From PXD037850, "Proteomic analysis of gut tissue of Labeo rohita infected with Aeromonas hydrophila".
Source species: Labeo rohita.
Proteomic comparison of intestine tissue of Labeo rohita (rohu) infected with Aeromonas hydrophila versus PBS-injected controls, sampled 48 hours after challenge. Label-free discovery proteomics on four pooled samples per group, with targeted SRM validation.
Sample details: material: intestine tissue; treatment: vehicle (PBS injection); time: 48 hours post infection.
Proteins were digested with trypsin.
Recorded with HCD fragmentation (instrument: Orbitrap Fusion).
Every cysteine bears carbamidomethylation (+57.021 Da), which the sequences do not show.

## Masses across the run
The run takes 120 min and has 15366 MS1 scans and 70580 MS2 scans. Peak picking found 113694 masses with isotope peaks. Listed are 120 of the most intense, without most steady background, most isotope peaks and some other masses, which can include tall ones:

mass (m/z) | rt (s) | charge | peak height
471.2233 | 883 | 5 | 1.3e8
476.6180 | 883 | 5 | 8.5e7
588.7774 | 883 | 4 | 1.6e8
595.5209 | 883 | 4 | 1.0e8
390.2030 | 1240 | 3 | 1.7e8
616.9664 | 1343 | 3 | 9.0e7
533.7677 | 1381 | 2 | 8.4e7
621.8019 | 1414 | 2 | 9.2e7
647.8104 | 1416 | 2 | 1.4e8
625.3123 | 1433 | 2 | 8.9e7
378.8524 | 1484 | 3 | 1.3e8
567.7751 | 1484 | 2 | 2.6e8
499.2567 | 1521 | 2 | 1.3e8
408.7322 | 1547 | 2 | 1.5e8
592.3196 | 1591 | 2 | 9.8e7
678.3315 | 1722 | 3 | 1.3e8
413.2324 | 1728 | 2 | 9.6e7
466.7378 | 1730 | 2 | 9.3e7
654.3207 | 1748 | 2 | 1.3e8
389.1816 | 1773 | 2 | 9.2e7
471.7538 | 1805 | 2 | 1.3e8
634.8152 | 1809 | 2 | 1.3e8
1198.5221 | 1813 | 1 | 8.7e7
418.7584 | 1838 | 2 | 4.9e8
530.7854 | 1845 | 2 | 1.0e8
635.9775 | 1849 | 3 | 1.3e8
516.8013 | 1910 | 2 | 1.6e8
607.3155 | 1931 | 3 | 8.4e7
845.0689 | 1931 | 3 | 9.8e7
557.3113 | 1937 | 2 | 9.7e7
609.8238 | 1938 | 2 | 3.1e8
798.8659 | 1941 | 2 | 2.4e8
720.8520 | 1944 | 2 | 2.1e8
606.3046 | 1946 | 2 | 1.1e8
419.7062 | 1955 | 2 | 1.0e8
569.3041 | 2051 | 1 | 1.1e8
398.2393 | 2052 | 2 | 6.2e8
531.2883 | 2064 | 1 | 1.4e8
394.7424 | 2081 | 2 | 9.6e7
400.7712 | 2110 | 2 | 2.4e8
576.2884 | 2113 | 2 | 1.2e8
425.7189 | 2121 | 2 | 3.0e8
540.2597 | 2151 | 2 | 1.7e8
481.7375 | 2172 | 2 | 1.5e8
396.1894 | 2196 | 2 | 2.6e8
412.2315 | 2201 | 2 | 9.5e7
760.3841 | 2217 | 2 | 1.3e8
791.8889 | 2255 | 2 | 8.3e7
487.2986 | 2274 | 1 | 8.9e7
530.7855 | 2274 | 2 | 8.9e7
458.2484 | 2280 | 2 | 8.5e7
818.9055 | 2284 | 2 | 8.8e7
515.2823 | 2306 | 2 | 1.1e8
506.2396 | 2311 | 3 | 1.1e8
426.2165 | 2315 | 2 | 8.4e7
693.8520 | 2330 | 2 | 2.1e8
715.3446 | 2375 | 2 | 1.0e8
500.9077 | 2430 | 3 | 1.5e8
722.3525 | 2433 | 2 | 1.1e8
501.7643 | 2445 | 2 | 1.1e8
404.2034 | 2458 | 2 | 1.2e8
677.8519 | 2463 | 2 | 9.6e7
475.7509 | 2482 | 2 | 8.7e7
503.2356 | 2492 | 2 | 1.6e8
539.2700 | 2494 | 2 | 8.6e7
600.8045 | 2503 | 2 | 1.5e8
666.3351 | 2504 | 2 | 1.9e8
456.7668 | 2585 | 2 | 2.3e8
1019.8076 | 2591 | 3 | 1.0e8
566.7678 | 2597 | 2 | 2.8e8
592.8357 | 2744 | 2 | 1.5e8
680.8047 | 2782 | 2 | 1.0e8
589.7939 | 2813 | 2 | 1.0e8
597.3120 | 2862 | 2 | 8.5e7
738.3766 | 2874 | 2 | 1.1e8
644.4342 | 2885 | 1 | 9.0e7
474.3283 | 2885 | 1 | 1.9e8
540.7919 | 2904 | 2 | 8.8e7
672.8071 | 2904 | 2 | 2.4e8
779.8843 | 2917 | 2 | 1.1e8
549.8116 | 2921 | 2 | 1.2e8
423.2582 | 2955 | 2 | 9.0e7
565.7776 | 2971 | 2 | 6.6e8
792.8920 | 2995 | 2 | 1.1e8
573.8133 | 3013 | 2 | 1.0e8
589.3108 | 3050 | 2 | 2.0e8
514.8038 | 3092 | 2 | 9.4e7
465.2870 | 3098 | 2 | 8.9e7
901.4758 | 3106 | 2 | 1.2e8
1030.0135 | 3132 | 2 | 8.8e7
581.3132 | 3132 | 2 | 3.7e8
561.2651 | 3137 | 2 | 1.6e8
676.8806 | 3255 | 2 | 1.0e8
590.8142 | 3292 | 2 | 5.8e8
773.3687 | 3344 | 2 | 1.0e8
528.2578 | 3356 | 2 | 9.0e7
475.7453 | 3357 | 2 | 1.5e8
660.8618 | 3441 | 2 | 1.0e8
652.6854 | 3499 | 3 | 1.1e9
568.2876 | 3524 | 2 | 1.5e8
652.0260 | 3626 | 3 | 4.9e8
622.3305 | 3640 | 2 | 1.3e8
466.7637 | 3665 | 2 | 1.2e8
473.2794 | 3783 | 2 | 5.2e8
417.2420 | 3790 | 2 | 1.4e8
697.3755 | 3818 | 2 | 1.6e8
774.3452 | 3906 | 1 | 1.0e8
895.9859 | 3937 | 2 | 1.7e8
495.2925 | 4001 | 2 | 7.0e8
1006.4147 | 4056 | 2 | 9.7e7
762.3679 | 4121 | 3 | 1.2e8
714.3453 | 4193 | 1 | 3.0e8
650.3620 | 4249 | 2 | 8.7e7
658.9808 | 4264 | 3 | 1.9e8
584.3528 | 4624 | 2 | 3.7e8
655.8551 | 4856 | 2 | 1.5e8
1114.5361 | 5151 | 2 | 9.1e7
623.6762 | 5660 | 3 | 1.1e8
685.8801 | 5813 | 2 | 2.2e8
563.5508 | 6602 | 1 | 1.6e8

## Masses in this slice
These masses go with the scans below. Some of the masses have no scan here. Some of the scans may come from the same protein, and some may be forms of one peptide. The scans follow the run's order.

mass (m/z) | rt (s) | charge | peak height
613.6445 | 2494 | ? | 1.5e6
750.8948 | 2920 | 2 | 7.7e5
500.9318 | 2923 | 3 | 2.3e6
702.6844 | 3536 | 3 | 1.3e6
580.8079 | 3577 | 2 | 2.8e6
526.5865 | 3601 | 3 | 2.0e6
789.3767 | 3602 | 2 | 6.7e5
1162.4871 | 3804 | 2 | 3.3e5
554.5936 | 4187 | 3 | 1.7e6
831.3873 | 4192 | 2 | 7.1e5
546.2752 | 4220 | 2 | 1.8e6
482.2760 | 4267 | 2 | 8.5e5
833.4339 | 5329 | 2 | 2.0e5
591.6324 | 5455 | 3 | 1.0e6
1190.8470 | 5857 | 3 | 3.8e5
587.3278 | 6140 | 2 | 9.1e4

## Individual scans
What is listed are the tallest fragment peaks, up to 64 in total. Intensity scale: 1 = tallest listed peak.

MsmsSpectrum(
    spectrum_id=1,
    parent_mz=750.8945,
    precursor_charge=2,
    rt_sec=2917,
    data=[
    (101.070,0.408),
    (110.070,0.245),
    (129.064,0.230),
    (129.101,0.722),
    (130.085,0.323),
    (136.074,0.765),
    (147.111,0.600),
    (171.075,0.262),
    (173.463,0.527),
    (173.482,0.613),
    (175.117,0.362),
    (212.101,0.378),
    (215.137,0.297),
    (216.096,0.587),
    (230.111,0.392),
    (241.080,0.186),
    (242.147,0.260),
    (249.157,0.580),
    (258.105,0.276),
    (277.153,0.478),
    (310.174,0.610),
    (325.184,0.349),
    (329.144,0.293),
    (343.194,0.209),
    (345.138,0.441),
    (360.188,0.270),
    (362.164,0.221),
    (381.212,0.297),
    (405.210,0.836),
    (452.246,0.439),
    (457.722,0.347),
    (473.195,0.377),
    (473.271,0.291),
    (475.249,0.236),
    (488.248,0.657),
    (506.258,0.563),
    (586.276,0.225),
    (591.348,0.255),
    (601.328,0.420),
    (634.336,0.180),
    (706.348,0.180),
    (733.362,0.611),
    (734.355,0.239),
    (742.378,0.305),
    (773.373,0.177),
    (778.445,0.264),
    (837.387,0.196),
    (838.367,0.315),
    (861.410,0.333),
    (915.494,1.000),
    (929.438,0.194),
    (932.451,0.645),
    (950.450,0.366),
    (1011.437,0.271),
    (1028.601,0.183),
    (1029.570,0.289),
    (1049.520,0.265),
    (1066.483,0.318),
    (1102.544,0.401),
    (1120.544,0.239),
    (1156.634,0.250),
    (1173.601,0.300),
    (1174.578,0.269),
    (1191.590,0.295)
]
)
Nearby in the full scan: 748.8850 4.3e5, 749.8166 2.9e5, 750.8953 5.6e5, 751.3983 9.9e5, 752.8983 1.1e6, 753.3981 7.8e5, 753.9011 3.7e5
Assignments: 147.111 is y1 +K; 310.174 is y2 +Y; 381.212 is y3 +A; 452.246 is y4 +A; 778.445 is y7 +NLV; 915.494 is y8 +H; 1156.634 is y10 +QI; 216.096 is b2 +TN; 345.138 is b3 +E; 473.195 is b4 +Q; 586.276 is b5 +I; 362.164 is b6^2 +H; 837.387 is b7 +N; 950.450 is b8 +L; 1049.520 is b9 +V; 1120.544 is b10 +A; 1191.590 is b11 +A; 129.101 is y1-18; 130.085 is y1-17; 634.336 is y11-18^2; 932.451 is b8-18; 1102.544 is b10-18; 1173.601 is b11-18; 1174.578 is b11-17; 742.378 is precursor-17^2; 230.111 is int EQ-28; 242.147 is int QI; 258.105 is int EQ; 405.210 is int VAAY; 101.070 is Q immonium; 110.070 is H immonium; 136.074 is Y immonium
Proposed peptides:
#1 TNEQIHNLVAAYK - 0.99

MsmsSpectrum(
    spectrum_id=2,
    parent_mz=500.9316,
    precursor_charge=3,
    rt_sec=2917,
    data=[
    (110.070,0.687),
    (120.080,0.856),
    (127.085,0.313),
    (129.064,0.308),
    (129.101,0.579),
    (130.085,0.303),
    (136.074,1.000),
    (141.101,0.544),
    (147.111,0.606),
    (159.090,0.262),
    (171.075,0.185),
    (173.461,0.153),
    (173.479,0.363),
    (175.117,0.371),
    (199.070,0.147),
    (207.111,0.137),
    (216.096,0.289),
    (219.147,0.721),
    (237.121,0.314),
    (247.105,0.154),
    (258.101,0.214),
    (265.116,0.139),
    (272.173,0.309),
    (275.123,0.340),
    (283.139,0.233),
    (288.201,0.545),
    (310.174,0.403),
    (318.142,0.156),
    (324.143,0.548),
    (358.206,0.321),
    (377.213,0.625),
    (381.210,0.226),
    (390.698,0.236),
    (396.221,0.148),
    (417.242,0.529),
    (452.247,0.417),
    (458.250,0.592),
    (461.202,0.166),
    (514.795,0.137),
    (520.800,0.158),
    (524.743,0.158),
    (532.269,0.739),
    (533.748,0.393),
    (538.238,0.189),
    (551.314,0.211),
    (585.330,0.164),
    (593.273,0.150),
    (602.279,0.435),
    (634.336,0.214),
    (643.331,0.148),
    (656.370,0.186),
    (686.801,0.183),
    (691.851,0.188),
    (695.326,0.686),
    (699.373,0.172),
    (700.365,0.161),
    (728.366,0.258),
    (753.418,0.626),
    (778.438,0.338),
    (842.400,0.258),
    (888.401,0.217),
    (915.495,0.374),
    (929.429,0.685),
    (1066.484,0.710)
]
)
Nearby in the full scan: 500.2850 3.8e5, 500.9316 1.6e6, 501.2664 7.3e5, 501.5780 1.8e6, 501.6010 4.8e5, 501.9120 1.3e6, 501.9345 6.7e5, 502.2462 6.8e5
Same neutral mass as scan 1, at another charge and at about the same time. The peaks in common include scan 1's b2, y1, y2, y3, y4, y7 and y8.
Assignments: 147.111 is y1 +K; 310.174 is y2 +Y; 381.210 is y3 +A; 452.247 is y4 +A; 551.314 is y5 +V; 778.438 is y7 +NL; 915.495 is y8 +H; 458.250 is y8^2; 514.795 is y9^2 +I; 700.365 is y12^2 +NEQ; 216.096 is b2 +TN; 129.101 is y1-18; 130.085 is y1-17; 634.336 is y11-18^2; 691.851 is y12-17^2; 199.070 is b2-17; 110.070 is H immonium; 136.074 is Y immonium
Proposed peptides:
#1 TNEQIHNLVAAYK - 0.99

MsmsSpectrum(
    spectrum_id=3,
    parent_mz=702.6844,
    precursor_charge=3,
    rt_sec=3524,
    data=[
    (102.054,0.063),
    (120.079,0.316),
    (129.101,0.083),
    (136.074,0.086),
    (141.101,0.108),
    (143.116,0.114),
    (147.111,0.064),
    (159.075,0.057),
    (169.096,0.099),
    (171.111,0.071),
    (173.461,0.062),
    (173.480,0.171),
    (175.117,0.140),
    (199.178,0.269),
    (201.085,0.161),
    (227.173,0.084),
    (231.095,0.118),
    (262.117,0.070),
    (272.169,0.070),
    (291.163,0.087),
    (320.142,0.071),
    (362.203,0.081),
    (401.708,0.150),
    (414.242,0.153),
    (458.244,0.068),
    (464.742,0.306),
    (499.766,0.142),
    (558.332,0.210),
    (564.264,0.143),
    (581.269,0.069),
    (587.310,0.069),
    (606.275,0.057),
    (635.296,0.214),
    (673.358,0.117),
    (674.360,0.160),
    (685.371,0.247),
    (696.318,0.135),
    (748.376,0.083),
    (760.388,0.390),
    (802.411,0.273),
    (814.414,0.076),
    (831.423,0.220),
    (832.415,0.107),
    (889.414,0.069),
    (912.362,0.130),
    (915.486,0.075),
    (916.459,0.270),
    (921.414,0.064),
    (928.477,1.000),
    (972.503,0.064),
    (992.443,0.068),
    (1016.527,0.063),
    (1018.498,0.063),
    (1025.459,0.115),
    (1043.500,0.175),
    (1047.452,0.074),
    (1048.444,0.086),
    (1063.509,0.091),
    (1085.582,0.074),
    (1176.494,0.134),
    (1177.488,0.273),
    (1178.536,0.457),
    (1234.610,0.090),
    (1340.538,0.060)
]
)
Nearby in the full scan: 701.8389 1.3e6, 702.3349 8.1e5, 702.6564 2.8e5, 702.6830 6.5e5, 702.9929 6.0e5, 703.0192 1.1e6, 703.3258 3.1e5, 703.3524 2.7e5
Assignments: 175.117 is y1 +R; 558.332 is y5; 673.358 is y6 +D; 760.388 is y7 +S; 831.423 is y8 +A; 928.477 is y9 +P; 464.742 is y9^2; 1043.500 is y10 +D; 159.075 is b2 +GT; 414.242 is b4 +VR; 674.360 is b6 +PY; 802.411 is b7 +Q; 401.708 is b7^2; 916.459 is b8 +N; 1063.509 is b9 +F; 1178.536 is b10 +D; 581.269 is b10-17^2; 141.101 is int PA-28; 169.096 is int PA; 262.117 is int NF; 120.079 is F immonium; 136.074 is Y immonium
Proposed peptides:
#1 GTVRPYQNFDPASDAQALR - 0.99

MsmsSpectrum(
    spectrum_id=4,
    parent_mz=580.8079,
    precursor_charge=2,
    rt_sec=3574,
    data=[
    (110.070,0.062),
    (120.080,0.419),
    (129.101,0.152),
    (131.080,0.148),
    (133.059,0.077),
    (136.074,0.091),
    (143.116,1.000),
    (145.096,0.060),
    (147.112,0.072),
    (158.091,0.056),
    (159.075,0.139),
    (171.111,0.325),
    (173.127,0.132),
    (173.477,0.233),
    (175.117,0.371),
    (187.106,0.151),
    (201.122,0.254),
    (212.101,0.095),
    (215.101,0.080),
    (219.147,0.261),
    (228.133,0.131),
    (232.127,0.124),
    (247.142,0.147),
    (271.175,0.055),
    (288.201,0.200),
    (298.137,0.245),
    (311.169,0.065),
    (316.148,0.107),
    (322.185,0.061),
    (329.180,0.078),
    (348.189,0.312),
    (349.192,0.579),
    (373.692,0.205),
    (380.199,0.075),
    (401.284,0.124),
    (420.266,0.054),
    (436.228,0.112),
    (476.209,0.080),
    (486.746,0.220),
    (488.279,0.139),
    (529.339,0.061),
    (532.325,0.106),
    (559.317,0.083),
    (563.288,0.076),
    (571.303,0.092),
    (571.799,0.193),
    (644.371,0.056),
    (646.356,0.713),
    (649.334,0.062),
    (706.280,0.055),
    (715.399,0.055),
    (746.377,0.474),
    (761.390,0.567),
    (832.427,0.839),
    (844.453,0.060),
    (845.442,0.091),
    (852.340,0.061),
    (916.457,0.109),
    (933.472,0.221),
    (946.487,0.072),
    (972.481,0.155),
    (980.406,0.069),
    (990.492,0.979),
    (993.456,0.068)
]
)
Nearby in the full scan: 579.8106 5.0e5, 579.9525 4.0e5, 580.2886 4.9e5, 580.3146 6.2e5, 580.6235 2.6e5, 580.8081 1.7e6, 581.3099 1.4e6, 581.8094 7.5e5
Assignments: 175.117 is y1 +R; 288.201 is y2 +I; 401.284 is y3 +L; 532.325 is y4 +M; 761.390 is y6 +DN; 832.427 is y7 +A; 933.472 is y8 +T; 990.492 is y9 +G; 171.111 is b2 +GL; 228.133 is b3 +G; 329.180 is b4 +T; 158.091 is y1-17; 271.175 is y2-17; 972.481 is y9-18; 486.746 is y9-18^2; 311.169 is b4-18; 143.116 is a2; 571.799 is precursor-18^2; 131.080 is int GT-28; 159.075 is int GT
Proposed peptides:
#1 GLGTADNMLIR - 0.99

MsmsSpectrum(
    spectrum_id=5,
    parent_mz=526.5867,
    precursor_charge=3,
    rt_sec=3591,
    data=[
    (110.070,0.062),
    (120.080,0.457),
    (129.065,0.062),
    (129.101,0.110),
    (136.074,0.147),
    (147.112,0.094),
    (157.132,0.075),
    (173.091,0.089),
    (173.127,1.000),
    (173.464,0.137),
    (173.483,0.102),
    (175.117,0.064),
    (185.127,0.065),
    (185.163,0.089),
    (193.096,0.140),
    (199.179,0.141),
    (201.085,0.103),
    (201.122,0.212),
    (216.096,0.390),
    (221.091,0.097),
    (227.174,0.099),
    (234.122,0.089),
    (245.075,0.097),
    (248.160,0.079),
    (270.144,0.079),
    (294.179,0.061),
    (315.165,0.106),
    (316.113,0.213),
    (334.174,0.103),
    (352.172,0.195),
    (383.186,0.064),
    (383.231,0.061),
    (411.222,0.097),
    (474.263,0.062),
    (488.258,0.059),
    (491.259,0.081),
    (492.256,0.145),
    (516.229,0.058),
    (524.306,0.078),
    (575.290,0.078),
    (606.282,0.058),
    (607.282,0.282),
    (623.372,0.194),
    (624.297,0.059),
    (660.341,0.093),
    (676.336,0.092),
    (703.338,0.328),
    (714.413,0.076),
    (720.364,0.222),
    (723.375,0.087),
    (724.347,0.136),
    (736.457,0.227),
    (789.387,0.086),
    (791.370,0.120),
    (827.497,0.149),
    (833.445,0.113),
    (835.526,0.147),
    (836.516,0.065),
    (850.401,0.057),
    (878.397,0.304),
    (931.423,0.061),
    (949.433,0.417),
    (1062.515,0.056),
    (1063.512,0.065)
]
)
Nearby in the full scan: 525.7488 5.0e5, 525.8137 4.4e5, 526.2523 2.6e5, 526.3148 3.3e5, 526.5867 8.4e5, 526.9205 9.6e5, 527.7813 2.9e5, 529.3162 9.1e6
Assignments: 147.112 is y1 +K; 294.179 is y2 +F; 488.258 is y4 +GH; 575.290 is y5 +S; 676.336 is y6 +T; 791.370 is y7 +D; 878.397 is y8 +S; 949.433 is y9 +A; 1062.515 is y10 +I; 201.122 is b2 +SL; 516.229 is b5 +EDA; 129.101 is y1-18; 931.423 is y9-18; 173.127 is a2; 316.113 is int EDA; 110.070 is H immonium; 120.080 is F immonium; 1063.512 is y10 M+1
Proposed peptides:
#1 SLEDAIASDTSGHFK - 0.99
Looks chimeric with: GYLIDGYPR/2 at m/z 527.27, with 175.117 is y1; 221.091 is b2; 334.174 is b3; 492.256 is y4; 607.282 is y5; 720.364 is y6; 833.445 is y7

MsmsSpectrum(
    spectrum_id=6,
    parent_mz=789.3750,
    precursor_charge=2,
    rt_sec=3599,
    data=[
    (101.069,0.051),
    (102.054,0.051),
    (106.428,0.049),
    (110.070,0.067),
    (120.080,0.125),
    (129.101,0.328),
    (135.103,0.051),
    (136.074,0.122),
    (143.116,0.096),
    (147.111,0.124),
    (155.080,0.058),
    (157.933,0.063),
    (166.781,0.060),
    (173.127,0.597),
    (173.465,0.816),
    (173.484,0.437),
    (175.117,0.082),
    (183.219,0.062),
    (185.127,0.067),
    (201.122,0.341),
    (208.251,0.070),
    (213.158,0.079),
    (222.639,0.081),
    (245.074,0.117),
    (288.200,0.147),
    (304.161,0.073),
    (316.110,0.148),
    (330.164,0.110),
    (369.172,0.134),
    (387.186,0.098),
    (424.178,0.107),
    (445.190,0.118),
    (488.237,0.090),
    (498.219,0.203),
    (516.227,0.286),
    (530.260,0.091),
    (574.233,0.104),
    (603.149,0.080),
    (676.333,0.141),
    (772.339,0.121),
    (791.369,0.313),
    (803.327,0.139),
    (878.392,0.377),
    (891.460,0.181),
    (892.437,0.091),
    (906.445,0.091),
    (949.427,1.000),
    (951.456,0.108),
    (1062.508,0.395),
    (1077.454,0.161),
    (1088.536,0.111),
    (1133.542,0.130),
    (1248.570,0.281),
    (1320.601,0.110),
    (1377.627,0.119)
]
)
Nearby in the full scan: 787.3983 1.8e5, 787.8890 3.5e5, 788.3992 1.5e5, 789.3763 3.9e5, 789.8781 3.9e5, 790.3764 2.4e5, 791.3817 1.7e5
The same neutral mass as scan 5, at another charge and at about the same time. Shared peaks include scan 5's b2, b5, y1, y6, y7, y8, y9 and y10.
Assignments: 147.111 is y1 +K; 676.333 is y6; 791.369 is y7 +D; 878.392 is y8 +S; 949.427 is y9 +A; 1062.508 is y10 +I; 1133.542 is y11 +A; 1248.570 is y12 +D; 1377.627 is y13 +E; 201.122 is b2 +SL; 330.164 is b3 +E; 445.190 is b4 +D; 516.227 is b5 +A; 129.101 is y1-18; 387.186 is y7-18^2; 498.219 is b5-18; 173.127 is a2; 185.127 is int AI; 245.074 is int ED; 316.110 is int EDA; 102.054 is E immonium; 110.070 is H immonium; 120.080 is F immonium
Proposed peptides:
#1 SLEDAIASDTSGHFK - 0.99

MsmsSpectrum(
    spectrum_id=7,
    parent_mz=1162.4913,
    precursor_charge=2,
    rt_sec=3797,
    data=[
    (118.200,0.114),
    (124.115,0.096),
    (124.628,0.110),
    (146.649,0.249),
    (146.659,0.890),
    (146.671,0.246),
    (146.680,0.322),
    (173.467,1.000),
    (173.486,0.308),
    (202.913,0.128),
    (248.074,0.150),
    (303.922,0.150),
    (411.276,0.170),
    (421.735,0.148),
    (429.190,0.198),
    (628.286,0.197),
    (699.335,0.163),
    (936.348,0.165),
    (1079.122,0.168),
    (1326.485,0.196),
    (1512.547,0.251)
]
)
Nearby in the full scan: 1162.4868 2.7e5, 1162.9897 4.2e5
Assignments: 1326.485 is y12; 1512.547 is y14 +AD; 429.190 is b4; 628.286 is b6 +AQ; 699.335 is b7 +A
Proposed peptides:
#1 ALEDAQALADACNADSGEMEDK - 0.60
#2 none of these - 0.40

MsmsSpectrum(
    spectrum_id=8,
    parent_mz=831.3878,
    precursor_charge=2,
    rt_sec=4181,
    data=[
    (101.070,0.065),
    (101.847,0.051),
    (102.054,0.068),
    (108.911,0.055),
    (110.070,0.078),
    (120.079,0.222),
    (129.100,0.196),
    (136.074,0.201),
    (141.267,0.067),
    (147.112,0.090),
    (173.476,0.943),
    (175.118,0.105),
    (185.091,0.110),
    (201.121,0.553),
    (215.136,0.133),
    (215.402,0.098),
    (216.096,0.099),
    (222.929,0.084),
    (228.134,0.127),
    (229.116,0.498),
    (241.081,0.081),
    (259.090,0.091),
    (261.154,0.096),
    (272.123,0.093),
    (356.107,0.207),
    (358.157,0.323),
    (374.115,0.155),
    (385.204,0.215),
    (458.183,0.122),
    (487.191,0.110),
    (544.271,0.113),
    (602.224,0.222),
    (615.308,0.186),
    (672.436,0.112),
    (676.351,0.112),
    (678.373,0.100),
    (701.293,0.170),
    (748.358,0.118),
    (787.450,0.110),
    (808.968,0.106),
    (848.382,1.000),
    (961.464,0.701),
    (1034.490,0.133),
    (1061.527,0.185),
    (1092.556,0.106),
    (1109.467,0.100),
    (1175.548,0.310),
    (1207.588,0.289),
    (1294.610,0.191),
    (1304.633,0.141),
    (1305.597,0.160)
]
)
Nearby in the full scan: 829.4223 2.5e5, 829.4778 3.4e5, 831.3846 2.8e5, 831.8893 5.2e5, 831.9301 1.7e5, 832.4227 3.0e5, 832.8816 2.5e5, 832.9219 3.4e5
Assignments: 147.112 is y1 +K; 848.382 is y8; 961.464 is y9 +I; 1175.548 is y11 +DV; 229.116 is b2 +DL; 358.157 is b3 +E; 602.224 is b5 +ED; 701.293 is b6 +V; 129.100 is y1-18; 201.121 is a2; 241.081 is int EE-18; 259.090 is int EE; 356.107 is int EED-18; 374.115 is int EED; 385.204 is int DVIG; 102.054 is E immonium; 110.070 is H immonium; 120.079 is F immonium
Proposed peptides:
#1 DLEEDVIGDTSGHFK - 0.99

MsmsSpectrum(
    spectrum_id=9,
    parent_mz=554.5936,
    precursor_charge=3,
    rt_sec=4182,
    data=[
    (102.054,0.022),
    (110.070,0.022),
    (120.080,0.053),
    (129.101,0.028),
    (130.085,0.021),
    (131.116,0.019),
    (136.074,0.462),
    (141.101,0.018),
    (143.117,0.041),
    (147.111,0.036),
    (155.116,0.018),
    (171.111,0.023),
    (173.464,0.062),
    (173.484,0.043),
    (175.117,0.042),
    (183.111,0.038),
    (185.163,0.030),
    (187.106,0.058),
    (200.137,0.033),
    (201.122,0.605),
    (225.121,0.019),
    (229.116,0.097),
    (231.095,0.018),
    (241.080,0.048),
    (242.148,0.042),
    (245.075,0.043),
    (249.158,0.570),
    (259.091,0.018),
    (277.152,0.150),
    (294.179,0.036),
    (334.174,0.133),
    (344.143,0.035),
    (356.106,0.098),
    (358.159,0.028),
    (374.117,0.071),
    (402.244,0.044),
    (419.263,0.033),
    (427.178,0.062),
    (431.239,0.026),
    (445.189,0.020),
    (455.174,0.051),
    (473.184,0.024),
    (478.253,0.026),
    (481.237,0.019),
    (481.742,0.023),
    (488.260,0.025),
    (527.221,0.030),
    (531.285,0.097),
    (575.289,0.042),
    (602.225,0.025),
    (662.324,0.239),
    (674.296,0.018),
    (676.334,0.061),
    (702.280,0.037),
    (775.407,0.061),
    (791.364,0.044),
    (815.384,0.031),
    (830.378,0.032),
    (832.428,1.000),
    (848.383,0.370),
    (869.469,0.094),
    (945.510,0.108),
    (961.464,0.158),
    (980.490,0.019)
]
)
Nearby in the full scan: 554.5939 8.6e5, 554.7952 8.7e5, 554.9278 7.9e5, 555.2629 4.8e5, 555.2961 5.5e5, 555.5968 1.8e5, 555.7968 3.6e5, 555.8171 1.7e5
Same neutral mass as scan 8, in a different charge state and at about the same time. The peaks in common include that scan's b2, b3, b5, y1, y8 and y9.
Assignments: 147.111 is y1 +K; 294.179 is y2 +F; 431.239 is y3 +H; 488.260 is y4 +G; 575.289 is y5 +S; 676.334 is y6 +T; 791.364 is y7 +D; 848.383 is y8 +G; 961.464 is y9 +I; 481.237 is y9^2; 229.116 is b2 +DL; 358.159 is b3 +E; 602.225 is b5 +ED; 129.101 is y1-18; 130.085 is y1-17; 277.152 is y2-17; 830.378 is y8-18; 201.122 is a2; 344.143 is int EDV; 356.106 is int EED-18; 374.117 is int EED; 473.184 is int EEDV; 102.054 is E immonium; 110.070 is H immonium; 120.080 is F immonium; 481.742 is y9^2 M+1
Proposed peptides:
#1 DLEEDVIGDTSGHFK - 0.98

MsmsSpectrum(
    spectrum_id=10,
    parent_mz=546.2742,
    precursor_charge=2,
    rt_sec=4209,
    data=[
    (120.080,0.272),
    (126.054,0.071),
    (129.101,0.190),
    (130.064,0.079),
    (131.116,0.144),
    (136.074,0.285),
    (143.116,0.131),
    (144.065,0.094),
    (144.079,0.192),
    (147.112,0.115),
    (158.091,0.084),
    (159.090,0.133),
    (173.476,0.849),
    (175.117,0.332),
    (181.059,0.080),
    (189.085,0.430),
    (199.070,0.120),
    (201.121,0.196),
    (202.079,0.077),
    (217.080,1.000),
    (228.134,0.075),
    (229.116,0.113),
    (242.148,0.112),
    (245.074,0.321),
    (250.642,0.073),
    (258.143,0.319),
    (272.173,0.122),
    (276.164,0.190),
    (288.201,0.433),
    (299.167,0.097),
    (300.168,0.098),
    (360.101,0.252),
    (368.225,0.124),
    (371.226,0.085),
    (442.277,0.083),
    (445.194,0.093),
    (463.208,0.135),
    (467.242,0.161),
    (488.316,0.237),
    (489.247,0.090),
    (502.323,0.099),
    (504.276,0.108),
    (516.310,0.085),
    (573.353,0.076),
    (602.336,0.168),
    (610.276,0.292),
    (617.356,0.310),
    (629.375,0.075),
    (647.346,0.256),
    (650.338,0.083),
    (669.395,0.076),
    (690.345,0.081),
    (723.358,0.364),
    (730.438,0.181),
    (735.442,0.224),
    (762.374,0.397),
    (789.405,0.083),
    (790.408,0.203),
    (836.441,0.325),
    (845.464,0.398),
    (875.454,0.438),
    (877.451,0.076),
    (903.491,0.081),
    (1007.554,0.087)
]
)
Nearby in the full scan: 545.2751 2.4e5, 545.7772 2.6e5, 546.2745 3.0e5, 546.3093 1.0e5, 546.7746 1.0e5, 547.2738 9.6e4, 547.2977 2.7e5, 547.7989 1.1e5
Assignments: 175.117 is y1 +R; 288.201 is y2 +I; 516.310 is y4 +LD; 647.346 is y5 +M; 762.374 is y6 +D; 875.454 is y7 +I; 217.080 is b2 +SE; 158.091 is y1-17; 199.070 is b2-18; 189.085 is a2
Proposed peptides:
#1 SEIDMLDIR - 0.99

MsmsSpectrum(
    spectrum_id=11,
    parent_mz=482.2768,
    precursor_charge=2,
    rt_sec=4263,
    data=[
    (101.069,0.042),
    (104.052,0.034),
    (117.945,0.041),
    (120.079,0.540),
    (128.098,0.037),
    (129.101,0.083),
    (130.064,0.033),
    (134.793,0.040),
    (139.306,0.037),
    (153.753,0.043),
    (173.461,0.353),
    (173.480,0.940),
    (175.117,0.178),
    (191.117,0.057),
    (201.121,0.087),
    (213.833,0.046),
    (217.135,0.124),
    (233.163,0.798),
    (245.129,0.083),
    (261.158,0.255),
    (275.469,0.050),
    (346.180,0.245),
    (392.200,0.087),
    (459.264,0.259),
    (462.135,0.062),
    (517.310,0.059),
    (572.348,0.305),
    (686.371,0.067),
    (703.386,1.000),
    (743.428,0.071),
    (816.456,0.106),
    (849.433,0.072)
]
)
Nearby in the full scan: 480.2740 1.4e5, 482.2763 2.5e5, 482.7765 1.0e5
Assignments: 175.117 is y1 +R; 346.180 is y3 +GN; 459.264 is y4 +L; 572.348 is y5 +L; 703.386 is y6 +M; 261.158 is b2 +FI; 392.200 is b3 +M; 233.163 is a2; 217.135 is int IM-28; 245.129 is int IM; 104.052 is M immonium; 120.079 is F immonium
Proposed peptides:
#1 FIMLLGNR - 0.99

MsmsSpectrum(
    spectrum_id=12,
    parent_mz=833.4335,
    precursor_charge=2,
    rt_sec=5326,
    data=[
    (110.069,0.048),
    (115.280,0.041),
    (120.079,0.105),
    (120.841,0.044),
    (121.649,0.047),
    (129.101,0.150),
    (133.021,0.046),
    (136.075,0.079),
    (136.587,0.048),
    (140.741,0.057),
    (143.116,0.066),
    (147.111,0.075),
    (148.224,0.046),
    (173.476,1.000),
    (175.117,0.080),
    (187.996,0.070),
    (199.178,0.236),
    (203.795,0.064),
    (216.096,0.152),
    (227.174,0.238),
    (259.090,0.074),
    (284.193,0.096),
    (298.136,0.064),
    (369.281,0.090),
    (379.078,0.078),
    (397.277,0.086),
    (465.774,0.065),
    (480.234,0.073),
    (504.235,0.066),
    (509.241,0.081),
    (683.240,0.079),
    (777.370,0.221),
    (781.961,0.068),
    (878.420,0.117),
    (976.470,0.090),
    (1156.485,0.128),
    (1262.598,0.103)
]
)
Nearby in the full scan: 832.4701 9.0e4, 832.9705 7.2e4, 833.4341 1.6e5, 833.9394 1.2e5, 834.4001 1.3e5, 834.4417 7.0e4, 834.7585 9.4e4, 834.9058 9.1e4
Assignments: 147.111 is y1 +K; 480.234 is y4 +FDA; 777.370 is y7 +PAE; 878.420 is y8 +T; 1156.485 is y10 +MM[+15.9949]; 227.174 is b2 +LI; 397.277 is b4 +LG; 129.101 is y1-18; 1262.598 is y12-64; 199.178 is a2; 369.281 is a4; 284.193 is int ILG; 298.136 is int PAE; 120.079 is F immonium
Proposed peptides:
#1 LILGLMM[+15.9949]TPAEFDAK - 0.55
#2 LILGLM[+15.9949]MTPAEFDAK - 0.35

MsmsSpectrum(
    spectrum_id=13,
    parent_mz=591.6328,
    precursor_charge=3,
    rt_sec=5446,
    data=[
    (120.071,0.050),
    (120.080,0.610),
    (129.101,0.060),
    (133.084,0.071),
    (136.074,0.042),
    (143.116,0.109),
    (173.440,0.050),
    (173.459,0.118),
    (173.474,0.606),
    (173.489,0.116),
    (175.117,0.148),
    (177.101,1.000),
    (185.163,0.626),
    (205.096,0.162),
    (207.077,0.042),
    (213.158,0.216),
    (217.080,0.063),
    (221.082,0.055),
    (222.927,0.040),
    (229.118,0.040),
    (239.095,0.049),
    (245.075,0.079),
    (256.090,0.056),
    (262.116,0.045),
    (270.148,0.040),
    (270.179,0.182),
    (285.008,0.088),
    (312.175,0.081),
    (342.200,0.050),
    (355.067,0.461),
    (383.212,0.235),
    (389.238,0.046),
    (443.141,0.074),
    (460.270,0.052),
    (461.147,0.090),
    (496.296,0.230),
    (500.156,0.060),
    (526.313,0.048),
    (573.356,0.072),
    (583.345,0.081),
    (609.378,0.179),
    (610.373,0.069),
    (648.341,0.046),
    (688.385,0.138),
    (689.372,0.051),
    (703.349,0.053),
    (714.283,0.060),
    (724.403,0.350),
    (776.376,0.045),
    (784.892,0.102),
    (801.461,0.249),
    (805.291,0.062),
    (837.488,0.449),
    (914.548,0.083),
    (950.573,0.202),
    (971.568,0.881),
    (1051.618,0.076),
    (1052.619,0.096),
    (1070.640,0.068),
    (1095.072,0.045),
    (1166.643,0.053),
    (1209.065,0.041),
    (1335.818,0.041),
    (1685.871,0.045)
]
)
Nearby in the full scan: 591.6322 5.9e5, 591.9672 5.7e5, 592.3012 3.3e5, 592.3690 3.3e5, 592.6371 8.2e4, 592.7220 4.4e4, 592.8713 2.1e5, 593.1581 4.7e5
Assignments: 175.117 is y1 +R; 312.175 is y2 +H; 383.212 is y3 +A; 496.296 is y4 +L; 609.378 is y5 +I; 724.403 is y6 +D; 837.488 is y7 +I; 950.573 is y8 +I; 1051.618 is y9 +T; 526.313 is y9^2; 1166.643 is y10 +D; 648.341 is y11^2 +E; 784.892 is y14^2 +GTD; 205.096 is b2 +GF; 262.116 is b3 +G; 776.376 is y14-17^2; 805.291 is b8-18; 177.101 is a2; 217.080 is int TD; 229.118 is int ID; 245.075 is int DE; 342.200 is int IID; 461.147 is int TDED; 120.080 is F immonium; 1052.619 is y9 M+1
Proposed peptides:
#1 GFGTDEDTIIDILAHR - 0.99

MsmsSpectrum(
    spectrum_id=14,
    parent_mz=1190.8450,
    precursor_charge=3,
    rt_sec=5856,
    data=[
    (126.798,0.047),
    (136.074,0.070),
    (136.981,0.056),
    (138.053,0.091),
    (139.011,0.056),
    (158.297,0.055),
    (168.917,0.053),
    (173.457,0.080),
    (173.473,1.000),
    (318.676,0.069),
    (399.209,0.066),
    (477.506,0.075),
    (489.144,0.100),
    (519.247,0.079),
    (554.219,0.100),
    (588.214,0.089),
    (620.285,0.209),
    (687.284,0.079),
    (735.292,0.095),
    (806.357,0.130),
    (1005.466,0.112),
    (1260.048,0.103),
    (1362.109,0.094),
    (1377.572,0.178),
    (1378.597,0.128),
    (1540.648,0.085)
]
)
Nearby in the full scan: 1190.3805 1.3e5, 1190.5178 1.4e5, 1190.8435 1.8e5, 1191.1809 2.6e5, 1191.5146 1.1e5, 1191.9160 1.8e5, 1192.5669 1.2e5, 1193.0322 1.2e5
Assignments: 620.285 is y6; 806.357 is y7 +W; 1005.466 is y9 +AQ; 1377.572 is y13; 1540.648 is y14 +Y; 489.144 is b4; 588.214 is b5 +V; 687.284 is b6 +V; 136.074 is Y immonium
Proposed peptides:
#1 EEDDVVSEDLVEQDAQDLYDAGEAQWGTDEAK selected as M+1 - 0.85
#2 none of these - 0.15

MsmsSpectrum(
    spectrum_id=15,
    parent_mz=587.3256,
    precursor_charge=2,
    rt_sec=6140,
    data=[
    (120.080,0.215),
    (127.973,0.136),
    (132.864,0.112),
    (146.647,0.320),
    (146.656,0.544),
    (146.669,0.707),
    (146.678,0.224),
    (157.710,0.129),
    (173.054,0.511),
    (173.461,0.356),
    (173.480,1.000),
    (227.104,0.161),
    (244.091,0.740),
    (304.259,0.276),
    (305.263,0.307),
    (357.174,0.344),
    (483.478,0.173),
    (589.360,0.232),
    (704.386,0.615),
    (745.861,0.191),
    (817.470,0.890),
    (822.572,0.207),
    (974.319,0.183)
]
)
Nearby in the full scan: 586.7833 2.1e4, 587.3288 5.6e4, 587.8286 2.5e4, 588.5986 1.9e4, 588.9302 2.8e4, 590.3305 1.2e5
Assignments: 589.360 is y5; 704.386 is y6 +D; 817.470 is y7 +L; 173.054 is b1 +[+43.0058]-E; 244.091 is b2 +A; 357.174 is b3 +I
Proposed peptides:
#1 [+43.0058]-EAILDLITSR - 0.90

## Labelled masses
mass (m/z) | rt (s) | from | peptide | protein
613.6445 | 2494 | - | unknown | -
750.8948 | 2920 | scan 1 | TNEQIHNLVAAYK | Annexin (A0A498LVS6)
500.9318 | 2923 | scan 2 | TNEQIHNLVAAYK | Annexin (A0A498LVS6)
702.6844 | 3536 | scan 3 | GTVRPYQNFDPASDAQALR | Annexin (A0A498LVS6)
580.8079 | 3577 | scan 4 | GLGTADNMLIR | Annexin (A0A498LVS6)
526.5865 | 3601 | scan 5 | SLEDAIASDTSGHFK | Annexin (A0A498LVS6)
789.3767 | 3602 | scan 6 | SLEDAIASDTSGHFK | Annexin (A0A498LVS6)
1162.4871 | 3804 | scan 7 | ALEDAQALADACNADSGEMEDK (uncertain) | Annexin (A0A498LVS6), if the peptide is right
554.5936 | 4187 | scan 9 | DLEEDVIGDTSGHFK | Annexin (A0A498LVS6)
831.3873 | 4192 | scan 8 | DLEEDVIGDTSGHFK | Annexin (A0A498LVS6)
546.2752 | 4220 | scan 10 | SEIDMLDIR | Annexin (A0A498LVS6)
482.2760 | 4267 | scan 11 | FIMLLGNR | Annexin (A0A498LVS6)
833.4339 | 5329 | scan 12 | LILGLMM[+15.9949]TPAEFDAK (site uncertain) | Annexin (A0A498LVS6)
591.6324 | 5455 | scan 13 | GFGTDEDTIIDILAHR | Annexin (A0A498LVS6)
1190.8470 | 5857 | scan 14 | EEDDVVSEDLVEQDAQDLYDAGEAQWGTDEAK selected as M+1 | Annexin (A0A498LVS6)
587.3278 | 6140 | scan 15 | [+43.0058]-EAILDLITSR | Annexin (A0A498LVS6)

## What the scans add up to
- Scans 1, 2, 3, 4, 5, 6, 8, 9, 10, 11, 12, 13, 14 and 15: 11 peptides of Annexin (ROHU_029528, A0A498LVS6). These scans cover residues 93-102, 175-187, 193-207, 219-258, 318-328, 334-342, 361-379, 384-399, 434-448 and 490-504 of its 673 residues. Scan 7 may belong here too.